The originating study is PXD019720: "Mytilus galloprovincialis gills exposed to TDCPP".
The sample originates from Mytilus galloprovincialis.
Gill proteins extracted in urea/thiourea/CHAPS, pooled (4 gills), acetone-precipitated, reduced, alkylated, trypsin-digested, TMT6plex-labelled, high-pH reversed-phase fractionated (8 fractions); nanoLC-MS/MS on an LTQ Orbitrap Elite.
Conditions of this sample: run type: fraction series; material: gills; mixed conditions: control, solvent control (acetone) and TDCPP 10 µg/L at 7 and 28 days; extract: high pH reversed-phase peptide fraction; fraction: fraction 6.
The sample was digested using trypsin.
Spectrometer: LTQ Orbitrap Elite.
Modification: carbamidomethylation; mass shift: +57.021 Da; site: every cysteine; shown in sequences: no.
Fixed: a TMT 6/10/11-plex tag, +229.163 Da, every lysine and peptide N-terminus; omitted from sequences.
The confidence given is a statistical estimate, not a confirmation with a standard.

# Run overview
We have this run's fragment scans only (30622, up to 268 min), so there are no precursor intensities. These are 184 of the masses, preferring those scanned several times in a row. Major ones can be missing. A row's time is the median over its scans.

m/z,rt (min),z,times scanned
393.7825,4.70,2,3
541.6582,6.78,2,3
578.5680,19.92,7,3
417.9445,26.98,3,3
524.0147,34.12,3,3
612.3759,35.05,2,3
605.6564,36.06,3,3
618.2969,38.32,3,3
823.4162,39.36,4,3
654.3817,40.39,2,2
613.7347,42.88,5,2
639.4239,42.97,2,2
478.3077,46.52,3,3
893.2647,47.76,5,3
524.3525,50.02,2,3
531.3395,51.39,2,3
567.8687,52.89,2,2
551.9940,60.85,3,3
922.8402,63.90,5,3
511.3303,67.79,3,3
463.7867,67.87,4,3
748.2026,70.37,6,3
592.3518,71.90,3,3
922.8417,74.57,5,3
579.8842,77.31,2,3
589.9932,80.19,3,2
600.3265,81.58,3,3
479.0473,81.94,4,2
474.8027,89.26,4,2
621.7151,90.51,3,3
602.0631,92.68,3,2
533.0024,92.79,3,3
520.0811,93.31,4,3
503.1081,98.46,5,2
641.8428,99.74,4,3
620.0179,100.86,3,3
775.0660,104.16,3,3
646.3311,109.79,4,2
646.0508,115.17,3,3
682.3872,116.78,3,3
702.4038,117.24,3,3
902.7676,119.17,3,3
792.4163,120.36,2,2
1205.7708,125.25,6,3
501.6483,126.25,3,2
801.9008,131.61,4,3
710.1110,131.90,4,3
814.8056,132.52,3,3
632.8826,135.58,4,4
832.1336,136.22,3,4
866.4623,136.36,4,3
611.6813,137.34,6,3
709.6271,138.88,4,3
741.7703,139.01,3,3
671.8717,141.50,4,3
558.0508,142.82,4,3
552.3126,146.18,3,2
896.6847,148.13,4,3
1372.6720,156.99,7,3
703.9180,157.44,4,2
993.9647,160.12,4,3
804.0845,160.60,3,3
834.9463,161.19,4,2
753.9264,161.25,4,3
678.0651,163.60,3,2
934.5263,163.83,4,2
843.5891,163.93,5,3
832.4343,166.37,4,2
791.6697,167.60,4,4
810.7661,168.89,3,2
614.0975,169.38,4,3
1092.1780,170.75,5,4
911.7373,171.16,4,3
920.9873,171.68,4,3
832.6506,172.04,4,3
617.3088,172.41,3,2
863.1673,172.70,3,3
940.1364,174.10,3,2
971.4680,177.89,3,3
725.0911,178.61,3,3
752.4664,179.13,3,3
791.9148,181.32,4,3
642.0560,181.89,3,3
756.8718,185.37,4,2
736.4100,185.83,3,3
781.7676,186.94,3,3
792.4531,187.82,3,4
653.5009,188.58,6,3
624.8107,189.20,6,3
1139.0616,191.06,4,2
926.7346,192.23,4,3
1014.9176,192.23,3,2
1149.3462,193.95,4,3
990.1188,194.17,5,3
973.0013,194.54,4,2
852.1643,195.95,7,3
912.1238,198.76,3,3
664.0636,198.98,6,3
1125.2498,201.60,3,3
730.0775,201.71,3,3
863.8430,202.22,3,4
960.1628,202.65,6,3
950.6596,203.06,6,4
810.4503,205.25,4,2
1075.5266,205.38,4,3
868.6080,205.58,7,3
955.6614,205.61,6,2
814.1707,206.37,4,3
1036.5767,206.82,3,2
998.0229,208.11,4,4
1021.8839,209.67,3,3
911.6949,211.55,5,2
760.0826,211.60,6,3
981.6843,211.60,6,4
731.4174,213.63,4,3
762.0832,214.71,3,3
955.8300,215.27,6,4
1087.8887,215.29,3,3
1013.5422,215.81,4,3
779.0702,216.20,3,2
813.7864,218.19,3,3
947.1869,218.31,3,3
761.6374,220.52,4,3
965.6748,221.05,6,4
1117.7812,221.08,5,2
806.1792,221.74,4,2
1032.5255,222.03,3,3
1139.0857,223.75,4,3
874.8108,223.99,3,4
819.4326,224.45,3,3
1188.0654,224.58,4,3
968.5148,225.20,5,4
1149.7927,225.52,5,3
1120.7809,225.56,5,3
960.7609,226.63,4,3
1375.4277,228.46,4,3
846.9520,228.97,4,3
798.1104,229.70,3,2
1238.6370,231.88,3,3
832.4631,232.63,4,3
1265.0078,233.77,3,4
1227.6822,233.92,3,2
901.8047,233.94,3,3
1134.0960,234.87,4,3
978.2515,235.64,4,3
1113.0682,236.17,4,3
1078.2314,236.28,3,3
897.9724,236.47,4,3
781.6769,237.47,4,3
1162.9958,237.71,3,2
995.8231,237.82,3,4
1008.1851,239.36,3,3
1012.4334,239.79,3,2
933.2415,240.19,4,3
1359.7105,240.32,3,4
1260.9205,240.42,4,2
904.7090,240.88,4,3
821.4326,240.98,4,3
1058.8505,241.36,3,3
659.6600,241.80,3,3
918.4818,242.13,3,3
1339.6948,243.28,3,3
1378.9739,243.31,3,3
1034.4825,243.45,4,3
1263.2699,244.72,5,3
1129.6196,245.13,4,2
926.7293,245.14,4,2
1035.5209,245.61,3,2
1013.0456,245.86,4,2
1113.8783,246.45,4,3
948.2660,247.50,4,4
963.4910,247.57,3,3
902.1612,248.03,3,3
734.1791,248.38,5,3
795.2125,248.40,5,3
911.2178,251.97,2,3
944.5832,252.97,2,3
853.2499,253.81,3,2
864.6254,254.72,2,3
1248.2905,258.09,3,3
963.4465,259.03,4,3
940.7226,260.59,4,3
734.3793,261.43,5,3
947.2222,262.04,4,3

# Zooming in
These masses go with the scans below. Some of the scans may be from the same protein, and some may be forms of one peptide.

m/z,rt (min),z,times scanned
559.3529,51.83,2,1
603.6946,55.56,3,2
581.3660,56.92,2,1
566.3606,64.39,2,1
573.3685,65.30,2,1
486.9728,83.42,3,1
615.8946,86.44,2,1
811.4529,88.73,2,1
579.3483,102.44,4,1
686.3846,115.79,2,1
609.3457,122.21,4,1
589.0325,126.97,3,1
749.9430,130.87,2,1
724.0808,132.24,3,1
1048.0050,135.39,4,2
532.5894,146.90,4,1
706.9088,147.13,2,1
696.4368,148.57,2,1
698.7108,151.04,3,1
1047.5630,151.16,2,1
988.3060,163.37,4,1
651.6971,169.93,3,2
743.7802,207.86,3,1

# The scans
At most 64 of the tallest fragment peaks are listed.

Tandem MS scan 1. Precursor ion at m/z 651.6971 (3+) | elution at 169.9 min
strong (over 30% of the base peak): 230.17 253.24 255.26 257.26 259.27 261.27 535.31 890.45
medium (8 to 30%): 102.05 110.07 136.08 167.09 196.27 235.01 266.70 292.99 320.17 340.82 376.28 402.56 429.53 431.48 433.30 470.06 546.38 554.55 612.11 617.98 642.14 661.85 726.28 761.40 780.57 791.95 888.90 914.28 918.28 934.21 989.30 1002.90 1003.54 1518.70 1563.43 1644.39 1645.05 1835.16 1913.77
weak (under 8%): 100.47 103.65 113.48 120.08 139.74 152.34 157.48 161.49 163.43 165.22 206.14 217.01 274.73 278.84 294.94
Candidates, best first:
#1 SFAPEEISAM(+15.99)VLGK, 0.99
Matched peaks:
- 102.05: imm(E)
- 120.08: imm(F)
- 230.17: tag ion
- 376.28: y1
- 433.30: y2
- 535.31: b3
- 546.38: y3
- 761.40: b5
- 890.45: b6
- 1003.54: b7

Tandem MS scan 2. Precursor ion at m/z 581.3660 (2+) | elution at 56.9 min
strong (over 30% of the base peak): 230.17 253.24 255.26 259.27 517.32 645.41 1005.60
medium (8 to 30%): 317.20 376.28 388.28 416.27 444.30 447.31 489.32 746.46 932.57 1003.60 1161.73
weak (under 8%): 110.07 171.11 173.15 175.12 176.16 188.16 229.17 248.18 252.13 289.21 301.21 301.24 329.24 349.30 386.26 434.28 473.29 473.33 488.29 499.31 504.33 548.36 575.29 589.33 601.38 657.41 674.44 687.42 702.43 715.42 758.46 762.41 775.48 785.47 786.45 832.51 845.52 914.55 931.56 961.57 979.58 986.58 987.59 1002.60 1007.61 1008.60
Candidates, best first:
#1 SVTPTAK, 0.99
Matched peaks:
- 230.17: tag ion
- 289.21: a1
- 317.20: b1
- 376.28: y1
- 388.28: a2
- 416.27: b2
- 447.31: y2
- 489.32: a3
- 499.31: b3-18
- 517.32: b3
- 548.36: y3
- 645.41: y4
- 687.42: a5
- 715.42: b5
- 746.46: y5
- 758.46: a6
- 786.45: b6
- 845.52: y6
- 1161.73: precursor

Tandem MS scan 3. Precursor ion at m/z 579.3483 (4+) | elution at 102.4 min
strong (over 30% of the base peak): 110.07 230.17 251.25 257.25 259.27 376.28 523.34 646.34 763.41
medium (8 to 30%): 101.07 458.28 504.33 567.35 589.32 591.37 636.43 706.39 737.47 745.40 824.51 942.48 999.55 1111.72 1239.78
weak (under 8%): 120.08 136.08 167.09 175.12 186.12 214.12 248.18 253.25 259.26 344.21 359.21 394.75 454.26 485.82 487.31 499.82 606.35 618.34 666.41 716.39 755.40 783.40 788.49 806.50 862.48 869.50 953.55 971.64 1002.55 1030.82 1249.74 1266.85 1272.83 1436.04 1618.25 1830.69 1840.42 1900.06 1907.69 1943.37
Candidates, best first:
#1 NSKPIIQVNVGDSQK, 0.99
Matched peaks:
- 101.07: imm(Q)
- 230.17: tag ion
- 344.21: b1
- 376.28: y1
- 394.75: b3^2+
- 487.31: y2-17
- 499.82: b5^2+
- 504.33: y2
- 591.37: y3
- 706.39: y4
- 745.40: y5-18
- 763.41: y5
- 788.49: b3
- 862.48: y6
- 1111.72: b6
- 1239.78: b7
Likely interfering peptide: EVMGHESTLFK [z=3] - b2 458.28, y2 523.34, b3 589.32, y3 636.43, b4 646.34, y4 737.47, b5 783.40, y5 824.51, y6 953.55

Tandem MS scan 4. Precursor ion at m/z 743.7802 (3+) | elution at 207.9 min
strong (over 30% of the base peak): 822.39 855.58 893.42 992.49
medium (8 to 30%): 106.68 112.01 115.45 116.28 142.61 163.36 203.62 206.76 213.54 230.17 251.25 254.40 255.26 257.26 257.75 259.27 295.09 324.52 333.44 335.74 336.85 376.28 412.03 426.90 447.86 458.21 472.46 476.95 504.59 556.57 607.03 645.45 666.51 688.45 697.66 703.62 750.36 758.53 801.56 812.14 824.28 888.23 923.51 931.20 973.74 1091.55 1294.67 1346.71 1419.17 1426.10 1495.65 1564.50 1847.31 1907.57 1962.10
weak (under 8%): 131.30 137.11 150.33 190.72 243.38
Candidates, best first:
#1 QYDADAVVVALPLGVLK, 0.99
Matched peaks:
- 230.17: tag ion
- 376.28: y1
- 645.45: y4
- 758.53: y5
- 822.39: b5
- 855.58: y6
- 893.42: b6
- 992.49: b7
- 1091.55: b8

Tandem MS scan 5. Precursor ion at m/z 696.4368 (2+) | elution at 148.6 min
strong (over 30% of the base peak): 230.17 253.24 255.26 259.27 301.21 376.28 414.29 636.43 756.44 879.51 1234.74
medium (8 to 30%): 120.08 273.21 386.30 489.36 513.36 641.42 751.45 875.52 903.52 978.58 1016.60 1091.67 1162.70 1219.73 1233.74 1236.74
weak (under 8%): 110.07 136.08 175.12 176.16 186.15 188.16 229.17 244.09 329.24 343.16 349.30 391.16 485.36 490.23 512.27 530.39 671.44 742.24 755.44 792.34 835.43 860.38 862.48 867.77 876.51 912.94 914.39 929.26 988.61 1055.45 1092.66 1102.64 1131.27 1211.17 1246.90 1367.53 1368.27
Candidates, best first:
#1 ALVQDFIK, 0.99
Matched peaks:
- 120.08: imm(F)
- 230.17: tag ion
- 244.09: internal QD
- 273.21: a1
- 301.21: b1
- 343.16: internal VQD
- 376.28: y1
- 386.30: a2
- 391.16: internal QDF
- 414.29: b2
- 485.36: a3
- 489.36: y2
- 490.23: internal VQDF
- 513.36: b3
- 636.43: y3
- 641.42: b4
- 751.45: y4
- 756.44: b5
- 862.48: y5-17
- 875.52: a6
- 879.51: y5
- 903.52: b6
- 978.58: y6
- 988.61: a7
- 1016.60: b7
- 1091.67: y7

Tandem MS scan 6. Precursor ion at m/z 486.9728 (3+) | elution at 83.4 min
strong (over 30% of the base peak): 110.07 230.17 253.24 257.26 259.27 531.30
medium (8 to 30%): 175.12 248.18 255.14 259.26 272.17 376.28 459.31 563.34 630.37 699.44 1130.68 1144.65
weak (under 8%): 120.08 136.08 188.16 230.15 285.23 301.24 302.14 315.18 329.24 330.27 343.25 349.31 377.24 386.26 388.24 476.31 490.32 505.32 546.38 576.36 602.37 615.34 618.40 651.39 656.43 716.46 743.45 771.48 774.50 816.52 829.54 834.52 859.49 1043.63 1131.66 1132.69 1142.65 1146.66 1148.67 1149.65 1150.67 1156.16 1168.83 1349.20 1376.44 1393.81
Candidates, best first:
#1 VSDVISKPR, 0.99
Matched peaks:
- 175.12: y1
- 230.17: tag ion
- 255.14: y2-17
- 272.17: y2
- 301.24: a1
- 302.14: internal SDV
- 329.24: b1
- 531.30: b3
- 602.37: a4
- 630.37: b4
- 699.44: y4-17
- 716.46: y4
- 743.45: b5
- 829.54: y5
- 1043.63: y7
- 1130.68: y8

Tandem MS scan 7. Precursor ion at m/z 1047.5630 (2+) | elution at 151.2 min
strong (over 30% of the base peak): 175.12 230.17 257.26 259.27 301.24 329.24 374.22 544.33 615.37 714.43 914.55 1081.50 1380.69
Candidates, best first:
#1 VTNAVVTVPAYFNDAQR, 0.99
Matched peaks:
- 175.12: y1
- 230.17: tag ion
- 301.24: a1
- 329.24: b1
- 374.22: y3
- 544.33: b3
- 615.37: b4
- 714.43: b5
- 914.55: b7
- 1081.50: y9
- 1380.69: y12

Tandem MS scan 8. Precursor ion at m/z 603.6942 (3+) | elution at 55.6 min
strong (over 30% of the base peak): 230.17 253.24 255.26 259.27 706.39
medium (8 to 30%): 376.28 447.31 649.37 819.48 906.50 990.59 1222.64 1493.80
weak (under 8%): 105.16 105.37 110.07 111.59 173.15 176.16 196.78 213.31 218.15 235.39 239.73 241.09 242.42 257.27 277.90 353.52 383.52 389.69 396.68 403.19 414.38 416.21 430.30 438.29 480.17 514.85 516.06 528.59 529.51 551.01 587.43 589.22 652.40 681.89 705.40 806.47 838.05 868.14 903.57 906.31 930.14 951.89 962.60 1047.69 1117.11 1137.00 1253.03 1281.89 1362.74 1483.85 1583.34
Candidates, best first:
#1 KSTQSIGSDAK, 0.99
Matched peaks:
- 230.17: tag ion
- 376.28: y1
- 447.31: y2
- 587.43: b1
- 649.37: y4
- 681.89: b9^2+
- 706.39: y5
- 819.48: y6
- 903.57: b4
- 906.50: y7
- 962.60: a5
- 990.59: b5
- 1222.64: y10

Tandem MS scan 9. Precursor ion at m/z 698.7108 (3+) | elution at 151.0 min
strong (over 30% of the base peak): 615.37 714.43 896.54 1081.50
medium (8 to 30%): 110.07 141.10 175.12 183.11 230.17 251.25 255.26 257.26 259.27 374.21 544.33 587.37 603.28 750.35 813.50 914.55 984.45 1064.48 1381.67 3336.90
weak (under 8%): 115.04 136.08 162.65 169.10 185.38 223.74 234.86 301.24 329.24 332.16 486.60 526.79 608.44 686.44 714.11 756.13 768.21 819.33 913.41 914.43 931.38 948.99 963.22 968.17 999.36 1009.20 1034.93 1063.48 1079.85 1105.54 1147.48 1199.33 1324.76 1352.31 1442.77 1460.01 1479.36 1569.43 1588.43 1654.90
Same neutral mass as scan 7, at another charge and at about the same time. Shared peaks include that scan's b1, b3, b4, b5, b7, y1, y3 and y9.
Candidates, best first:
#1 VTNAVVTVPAYFNDAQR, 0.99
Matched peaks:
- 136.08: imm(Y)
- 141.10: internal PA-28
- 169.10: internal PA
- 175.12: y1
- 230.17: tag ion
- 301.24: a1
- 329.24: b1
- 332.16: internal PAY
- 374.21: y3
- 544.33: b3
- 587.37: a4
- 603.28: y5
- 615.37: b4
- 686.44: a5
- 714.43: b5
- 750.35: y6
- 813.50: b6
- 896.54: b7-18
- 913.41: y7
- 914.55: b7
- 984.45: y8
- 1064.48: y9-17
- 1081.50: y9

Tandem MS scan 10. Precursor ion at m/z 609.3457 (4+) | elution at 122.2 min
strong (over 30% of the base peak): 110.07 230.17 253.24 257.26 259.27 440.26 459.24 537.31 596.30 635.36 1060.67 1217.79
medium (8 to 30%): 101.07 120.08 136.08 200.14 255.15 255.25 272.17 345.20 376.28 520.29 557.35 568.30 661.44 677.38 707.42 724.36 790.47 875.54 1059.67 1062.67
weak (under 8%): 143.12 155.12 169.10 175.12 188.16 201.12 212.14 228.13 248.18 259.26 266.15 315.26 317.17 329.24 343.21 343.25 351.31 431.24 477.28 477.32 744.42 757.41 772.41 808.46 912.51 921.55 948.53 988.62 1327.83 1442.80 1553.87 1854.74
Candidates, best first:
#1 DNHQLGKFDLTGIPPAPR, 0.99
Matched peaks:
- 101.07: imm(Q)
- 110.07: imm(H)
- 120.08: imm(F)
- 175.12: y1
- 230.17: tag ion
- 255.15: y2-17
- 266.15: internal PPA
- 272.17: y2
- 343.21: y3
- 345.20: b1
- 431.24: a2
- 440.26: y4
- 459.24: b2
- 520.29: y5-17
- 537.31: y5
- 568.30: a3
- 596.30: b3
- 677.38: internal GKFD
- 707.42: y7
- 724.36: b4
- 757.41: b9^2+
- 808.46: y8
- 921.55: y9

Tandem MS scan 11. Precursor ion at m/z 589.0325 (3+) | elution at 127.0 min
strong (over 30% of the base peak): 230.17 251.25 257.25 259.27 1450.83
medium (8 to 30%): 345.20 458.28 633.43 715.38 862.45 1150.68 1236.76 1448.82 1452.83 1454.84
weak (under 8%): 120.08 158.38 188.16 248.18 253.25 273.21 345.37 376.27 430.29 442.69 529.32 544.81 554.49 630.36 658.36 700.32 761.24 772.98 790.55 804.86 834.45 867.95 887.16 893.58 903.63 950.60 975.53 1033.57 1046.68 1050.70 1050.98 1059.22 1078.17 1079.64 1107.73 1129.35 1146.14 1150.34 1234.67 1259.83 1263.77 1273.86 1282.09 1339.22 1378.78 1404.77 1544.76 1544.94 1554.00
Candidates, best first:
#1 DIAEGFLGKK, 0.99
Matched peaks:
- 120.08: imm(F)
- 230.17: tag ion
- 345.20: b1
- 376.27: y1
- 430.29: a2
- 458.28: b2
- 529.32: b3
- 630.36: a4
- 658.36: b4
- 715.38: b5
- 790.55: y3
- 834.45: a6
- 862.45: b6
- 903.63: y4
- 975.53: b7
- 1050.70: y5
- 1107.73: y6
- 1236.76: y7

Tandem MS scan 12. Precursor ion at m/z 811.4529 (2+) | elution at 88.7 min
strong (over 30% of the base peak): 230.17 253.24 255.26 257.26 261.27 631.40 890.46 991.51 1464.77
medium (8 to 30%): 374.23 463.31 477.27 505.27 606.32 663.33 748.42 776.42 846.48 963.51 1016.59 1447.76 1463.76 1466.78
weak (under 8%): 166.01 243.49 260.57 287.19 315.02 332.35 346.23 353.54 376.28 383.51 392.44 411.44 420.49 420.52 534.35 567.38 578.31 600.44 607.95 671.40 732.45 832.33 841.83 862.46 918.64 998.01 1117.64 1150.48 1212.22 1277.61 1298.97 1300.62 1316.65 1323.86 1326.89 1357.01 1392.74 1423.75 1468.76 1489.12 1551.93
Candidates, best first:
#1 GSMTGLNTPASK, 0.75
Matched peaks:
- 230.17: tag ion
- 287.19: b1
- 346.23: a2
- 374.23: b2
- 376.28: y1
- 463.31: y2
- 477.27: a3
- 505.27: b3
- 534.35: y3
- 606.32: b4
- 631.40: y4
- 663.33: b5
- 732.45: y5
- 748.42: a6
- 776.42: b6
- 846.48: y6
- 862.46: a7
- 890.46: b7
- 963.51: a8
- 991.51: b8
- 1016.59: y8
- 1117.64: y9

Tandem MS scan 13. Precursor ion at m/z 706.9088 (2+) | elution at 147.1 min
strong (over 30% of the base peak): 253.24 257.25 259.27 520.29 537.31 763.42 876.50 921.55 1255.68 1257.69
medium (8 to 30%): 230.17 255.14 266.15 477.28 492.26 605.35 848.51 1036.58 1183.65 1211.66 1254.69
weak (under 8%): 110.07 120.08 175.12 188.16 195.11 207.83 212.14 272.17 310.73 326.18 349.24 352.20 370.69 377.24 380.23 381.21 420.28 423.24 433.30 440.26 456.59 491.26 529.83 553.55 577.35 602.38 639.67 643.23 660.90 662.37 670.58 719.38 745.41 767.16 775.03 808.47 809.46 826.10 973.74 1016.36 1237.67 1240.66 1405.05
Against scan 10, the neutral mass is about 1021.55 Da lighter. Recurring here: that scan's y1, y2, y4, y5, y8 and y9.
Candidates, best first:
#1 FDLTGIPPAPR, 0.99
Matched peaks:
- 120.08: imm(F)
- 175.12: y1
- 195.11: internal PP
- 230.17: tag ion
- 255.14: y2-17
- 266.15: internal PPA
- 272.17: y2
- 326.18: y3-17
- 349.24: a1
- 377.24: b1
- 423.24: y4-17
- 440.26: y4
- 492.26: b2
- 520.29: y5-17
- 537.31: y5
- 577.35: a3
- 605.35: b3
- 745.41: b5-18
- 763.42: b5
- 808.47: y8
- 848.51: a6
- 876.50: b6
- 921.55: y9
- 1036.58: y10

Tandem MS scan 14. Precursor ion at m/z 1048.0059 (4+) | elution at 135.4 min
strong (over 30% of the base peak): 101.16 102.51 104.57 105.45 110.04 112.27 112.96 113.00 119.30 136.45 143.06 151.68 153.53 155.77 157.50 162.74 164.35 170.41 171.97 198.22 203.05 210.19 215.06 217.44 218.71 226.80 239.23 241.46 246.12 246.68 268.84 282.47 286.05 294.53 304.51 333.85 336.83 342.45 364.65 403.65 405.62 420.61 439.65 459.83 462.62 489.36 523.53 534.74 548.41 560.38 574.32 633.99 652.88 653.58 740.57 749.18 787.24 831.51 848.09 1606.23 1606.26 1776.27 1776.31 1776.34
Candidates, best first: unassigned

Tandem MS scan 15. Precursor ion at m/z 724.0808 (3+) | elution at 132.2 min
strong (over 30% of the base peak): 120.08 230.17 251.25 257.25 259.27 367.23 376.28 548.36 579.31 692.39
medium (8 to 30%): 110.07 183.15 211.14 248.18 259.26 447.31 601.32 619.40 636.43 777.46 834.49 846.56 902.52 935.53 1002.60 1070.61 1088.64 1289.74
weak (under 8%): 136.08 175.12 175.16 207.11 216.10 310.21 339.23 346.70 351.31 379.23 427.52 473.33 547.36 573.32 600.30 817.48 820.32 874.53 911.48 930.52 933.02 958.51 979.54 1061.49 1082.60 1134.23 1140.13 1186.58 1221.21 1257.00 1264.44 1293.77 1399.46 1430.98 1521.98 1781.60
Candidates, best first:
#1 HPDIPLVSFTGGTATAK, 0.99
Matched peaks:
- 110.07: imm(H)
- 120.08: imm(F)
- 183.15: internal IP-28
- 211.14: internal IP
- 216.10: internal TGG
- 230.17: tag ion
- 310.21: internal PLV
- 339.23: a1
- 346.70: b4^2+
- 367.23: b1
- 376.28: y1
- 447.31: y2
- 548.36: y3
- 579.31: b3
- 619.40: y4
- 692.39: b4
- 777.46: y6
- 834.49: y7
- 902.52: b6
- 935.53: y8
- 1082.60: y9

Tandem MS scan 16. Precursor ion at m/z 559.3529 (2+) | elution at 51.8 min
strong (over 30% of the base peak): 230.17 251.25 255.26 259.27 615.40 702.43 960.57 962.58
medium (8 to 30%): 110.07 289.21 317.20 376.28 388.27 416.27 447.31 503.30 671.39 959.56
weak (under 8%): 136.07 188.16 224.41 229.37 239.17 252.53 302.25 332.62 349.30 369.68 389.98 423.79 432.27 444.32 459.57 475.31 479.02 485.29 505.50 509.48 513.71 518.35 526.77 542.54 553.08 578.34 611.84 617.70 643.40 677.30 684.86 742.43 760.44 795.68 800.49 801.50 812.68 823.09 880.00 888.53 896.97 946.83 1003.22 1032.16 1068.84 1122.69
Candidates, best first:
#1 SVSPAAK, 0.99
Matched peaks:
- 230.17: tag ion
- 289.21: a1
- 317.20: b1
- 376.28: y1
- 388.27: a2
- 416.27: b2
- 447.31: y2
- 475.31: a3
- 485.29: b3-18
- 503.30: b3
- 518.35: y3
- 615.40: y4
- 643.40: a5
- 671.39: b5
- 702.43: y5
- 742.43: b6
- 801.50: y6

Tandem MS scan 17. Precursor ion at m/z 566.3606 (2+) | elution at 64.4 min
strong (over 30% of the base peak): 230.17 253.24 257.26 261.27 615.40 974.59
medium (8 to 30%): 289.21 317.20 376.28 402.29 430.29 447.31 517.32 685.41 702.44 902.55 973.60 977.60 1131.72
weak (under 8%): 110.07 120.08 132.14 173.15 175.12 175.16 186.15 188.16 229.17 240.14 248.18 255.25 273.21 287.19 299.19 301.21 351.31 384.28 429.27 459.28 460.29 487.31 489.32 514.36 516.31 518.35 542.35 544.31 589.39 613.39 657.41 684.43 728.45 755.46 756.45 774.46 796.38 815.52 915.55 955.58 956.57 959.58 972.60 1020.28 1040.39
Candidates, best first:
#1 SISPAAK, 0.99
Matched peaks:
- 230.17: tag ion
- 240.14: internal PAA
- 289.21: a1
- 317.20: b1
- 376.28: y1
- 402.29: a2
- 430.29: b2
- 447.31: y2
- 489.32: a3
- 517.32: b3
- 518.35: y3
- 615.40: y4
- 657.41: a5
- 684.43: y5-18
- 685.41: b5
- 702.44: y5
- 728.45: a6
- 756.45: b6
- 815.52: y6
- 1131.72: precursor

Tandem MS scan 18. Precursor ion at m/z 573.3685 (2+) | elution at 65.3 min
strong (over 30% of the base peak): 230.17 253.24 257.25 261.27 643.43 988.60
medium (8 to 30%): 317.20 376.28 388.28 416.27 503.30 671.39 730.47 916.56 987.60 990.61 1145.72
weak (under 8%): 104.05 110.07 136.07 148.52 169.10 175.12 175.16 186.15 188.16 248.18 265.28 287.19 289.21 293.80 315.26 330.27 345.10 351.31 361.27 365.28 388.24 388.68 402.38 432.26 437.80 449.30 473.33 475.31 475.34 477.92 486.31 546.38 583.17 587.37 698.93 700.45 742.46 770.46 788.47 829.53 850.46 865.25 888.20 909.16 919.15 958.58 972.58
Candidates, best first:
#1 SVSPAVK, 0.99
Matched peaks:
- 230.17: tag ion
- 289.21: a1
- 317.20: b1
- 376.28: y1
- 388.28: a2
- 416.27: b2
- 475.31: a3
- 475.34: y2
- 503.30: b3
- 546.38: y3
- 643.43: y4
- 671.39: b5
- 730.47: y5
- 742.46: a6
- 770.46: b6
- 829.53: y6

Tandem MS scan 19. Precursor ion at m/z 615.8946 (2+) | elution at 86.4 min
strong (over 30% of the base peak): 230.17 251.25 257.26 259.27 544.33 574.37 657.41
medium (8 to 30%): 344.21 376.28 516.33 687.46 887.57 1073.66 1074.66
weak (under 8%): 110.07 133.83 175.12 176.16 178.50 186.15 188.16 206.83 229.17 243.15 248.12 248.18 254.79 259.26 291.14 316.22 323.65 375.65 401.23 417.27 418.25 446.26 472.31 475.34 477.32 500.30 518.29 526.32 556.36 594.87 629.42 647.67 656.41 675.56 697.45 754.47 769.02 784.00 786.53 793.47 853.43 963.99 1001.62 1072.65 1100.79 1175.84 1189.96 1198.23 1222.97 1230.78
Candidates, best first:
#1 NTVIPTK, 0.99
Matched peaks:
- 230.17: tag ion
- 316.22: a1
- 344.21: b1
- 376.28: y1
- 417.27: a2
- 477.32: y2
- 516.33: a3
- 526.32: b3-18
- 544.33: b3
- 556.36: y3-18
- 574.37: y3
- 629.42: a4
- 657.41: b4
- 687.46: y4
- 754.47: b5
- 786.53: y5
- 887.57: y6
- 1230.78: precursor

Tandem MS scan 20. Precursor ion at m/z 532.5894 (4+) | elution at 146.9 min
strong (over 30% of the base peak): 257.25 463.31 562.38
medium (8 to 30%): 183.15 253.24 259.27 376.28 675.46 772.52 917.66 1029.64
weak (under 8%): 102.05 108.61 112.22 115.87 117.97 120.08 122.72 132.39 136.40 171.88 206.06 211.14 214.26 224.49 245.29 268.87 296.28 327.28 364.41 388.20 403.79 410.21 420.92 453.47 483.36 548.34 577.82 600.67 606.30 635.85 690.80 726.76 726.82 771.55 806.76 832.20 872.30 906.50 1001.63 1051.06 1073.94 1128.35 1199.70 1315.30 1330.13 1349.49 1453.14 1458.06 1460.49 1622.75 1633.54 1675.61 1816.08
Candidates, best first:
#1 KALEEIVNPIVSK, 0.99
Matched peaks:
- 102.05: imm(E)
- 376.28: y1
- 463.31: y2
- 562.38: y3
- 675.46: y4
- 771.55: b3
- 772.52: y5
- 1029.64: b5

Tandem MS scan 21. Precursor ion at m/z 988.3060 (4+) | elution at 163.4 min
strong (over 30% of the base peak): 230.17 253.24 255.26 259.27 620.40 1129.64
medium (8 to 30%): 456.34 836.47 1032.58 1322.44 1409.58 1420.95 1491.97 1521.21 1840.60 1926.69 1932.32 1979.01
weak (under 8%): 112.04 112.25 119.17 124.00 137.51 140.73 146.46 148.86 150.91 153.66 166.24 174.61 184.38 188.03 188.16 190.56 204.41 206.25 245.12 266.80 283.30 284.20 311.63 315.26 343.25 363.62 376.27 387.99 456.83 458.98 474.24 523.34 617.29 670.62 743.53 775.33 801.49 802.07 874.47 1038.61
Candidates, best first:
#1 LIVTENRPPVISGGIGDAADQMKPPVSEPFK, 0.90
Matched peaks:
- 230.17: tag ion
- 315.26: a1
- 343.25: b1
- 376.27: y1
- 456.34: b2
- 523.34: y2
- 620.40: y3
- 836.47: y5
- 874.47: y29^4+
- 1032.58: y7
- 1038.61: b7-17
- 1129.64: y8

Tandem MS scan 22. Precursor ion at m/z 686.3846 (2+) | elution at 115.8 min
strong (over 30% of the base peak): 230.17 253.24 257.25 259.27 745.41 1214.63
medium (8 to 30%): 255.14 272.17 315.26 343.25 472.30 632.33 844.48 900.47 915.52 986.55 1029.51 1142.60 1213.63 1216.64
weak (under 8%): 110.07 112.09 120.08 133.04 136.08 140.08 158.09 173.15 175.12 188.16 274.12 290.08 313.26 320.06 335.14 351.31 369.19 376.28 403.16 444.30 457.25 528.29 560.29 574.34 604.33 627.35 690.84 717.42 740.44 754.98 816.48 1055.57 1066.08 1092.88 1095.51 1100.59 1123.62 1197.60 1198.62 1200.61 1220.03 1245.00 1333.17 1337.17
Candidates, best first:
#1 LECLVAANPR, 0.99
Matched peaks:
- 112.09: imm(R-17)
- 133.04: imm(C(cam))
- 158.09: y1-17
- 175.12: y1
- 230.17: tag ion
- 255.14: y2-17
- 272.17: y2
- 315.26: a1
- 343.25: b1
- 369.19: y3-17
- 403.16: internal ECL
- 444.30: a2
- 457.25: y4
- 472.30: b2
- 528.29: y5
- 604.33: a3
- 627.35: y6
- 632.33: b3
- 717.42: a4
- 740.44: y7
- 745.41: b4
- 816.48: a5
- 844.48: b5
- 900.47: y8
- 915.52: b6
- 986.55: b7
- 1029.51: y9
- 1100.59: b8

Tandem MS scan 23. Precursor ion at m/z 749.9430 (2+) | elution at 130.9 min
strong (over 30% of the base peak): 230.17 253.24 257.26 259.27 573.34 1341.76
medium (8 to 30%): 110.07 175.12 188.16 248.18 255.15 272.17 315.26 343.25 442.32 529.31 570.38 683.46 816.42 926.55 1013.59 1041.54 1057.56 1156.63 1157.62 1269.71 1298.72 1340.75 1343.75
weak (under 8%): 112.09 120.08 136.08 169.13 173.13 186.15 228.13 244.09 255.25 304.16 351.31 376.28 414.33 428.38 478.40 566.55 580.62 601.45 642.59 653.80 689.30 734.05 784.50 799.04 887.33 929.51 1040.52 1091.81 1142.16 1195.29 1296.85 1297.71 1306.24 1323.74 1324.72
Candidates, best first:
#1 LVQLQDSITPR, 0.99
Matched peaks:
- 112.09: imm(R-17)
- 175.12: y1
- 230.17: tag ion
- 255.15: y2-17
- 272.17: y2
- 315.26: a1
- 343.25: b1
- 414.33: a2
- 442.32: b2
- 570.38: b3
- 573.34: y5
- 683.46: b4
- 816.42: y7
- 926.55: b6
- 929.51: y8
- 1013.59: b7
- 1057.56: y9
- 1156.63: y10

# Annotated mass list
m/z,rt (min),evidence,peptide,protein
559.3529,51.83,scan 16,SVSPAAK,Antigen KI-67 (A0A8B6CXX8)
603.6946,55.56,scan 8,KSTQSIGSDAK,Antigen KI-67 (A0A8B6CXX8)
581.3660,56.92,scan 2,SVTPTAK,Antigen KI-67 (A0A8B6CXX8)
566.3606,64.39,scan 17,SISPAAK,Antigen KI-67 (A0A8B6CXX8)
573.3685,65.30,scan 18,SVSPAVK,Antigen KI-67 (A0A8B6CXX8)
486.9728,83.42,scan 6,VSDVISKPR,Neurabin (A0A8B6DH68)
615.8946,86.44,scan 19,NTVIPTK,Endoplasmic reticulum chaperone BIP (A0A8B6DZ82)
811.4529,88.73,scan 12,GSMTGLNTPASK (uncertain),-
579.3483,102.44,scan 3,NSKPIIQVNVGDSQK,Endoplasmic reticulum chaperone BIP (A0A8B6DZ82)
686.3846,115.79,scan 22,LECLVAANPR,Ig-like domain-containing protein (A0A8B6F4R8)
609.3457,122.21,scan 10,DNHQLGKFDLTGIPPAPR,Endoplasmic reticulum chaperone BIP (A0A8B6DZ82)
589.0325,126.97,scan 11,DIAEGFLGKK,Endoplasmic reticulum chaperone BIP (A0A8B6DZ82)
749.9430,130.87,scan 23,LVQLQDSITPR,Neurabin (A0A8B6DH68)
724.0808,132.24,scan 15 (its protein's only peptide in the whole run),HPDIPLVSFTGGTATAK,Aldehyde dehydrogenase domain-containing protein (A0A8B6FJJ4) (rests on one peptide)
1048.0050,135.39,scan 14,unknown,-
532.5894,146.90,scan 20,KALEEIVNPIVSK,Endoplasmic reticulum chaperone BIP (A0A8B6DZ82)
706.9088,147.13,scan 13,FDLTGIPPAPR,Endoplasmic reticulum chaperone BIP (A0A8B6DZ82)
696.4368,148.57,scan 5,ALVQDFIK,Protein TBATA (A0A8B6BY88)
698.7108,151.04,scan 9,VTNAVVTVPAYFNDAQR,Endoplasmic reticulum chaperone BIP (A0A8B6DZ82)
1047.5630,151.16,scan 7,VTNAVVTVPAYFNDAQR,Endoplasmic reticulum chaperone BIP (A0A8B6DZ82)
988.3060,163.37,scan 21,LIVTENRPPVISGGIGDAADQMKPPVSEPFK,Protein TBATA (A0A8B6BY88)
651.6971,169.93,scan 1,SFAPEEISAM(+15.99)VLGK,Endoplasmic reticulum chaperone BIP (A0A8B6DZ82)
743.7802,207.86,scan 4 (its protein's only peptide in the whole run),QYDADAVVVALPLGVLK,Amine oxidase domain-containing protein (A0A8B6EDY4) (rests on one peptide)

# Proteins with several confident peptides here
- Scans 1, 3, 7, 9, 10, 11, 13, 19 and 20: 8 peptides of Endoplasmic reticulum chaperone BIP (MGAL_10B043700, A0A8B6DZ82). These scans cover residues 174-202, 205-231, 490-496, 525-542 and 671-683 of its 712 residues.
- Scans 2, 8, 16, 17 and 18: 5 peptides of Antigen KI-67 (MGAL_10B066930, A0A8B6CXX8). These scans cover residues 329-335, 369-375, 444-450, 523-529 and 853-863 of its 1987 residues.
- Scans 5 and 21: 2 peptides of Protein TBATA (MGAL_10B048686, A0A8B6BY88). These scans cover residues 268-275 and 326-356 of its 421 residues.
- Scans 6 and 23: 2 peptides of Neurabin (MGAL_10B001781, A0A8B6DH68). These scans cover residues 469-477 and 1000-1010 of its 1738 residues.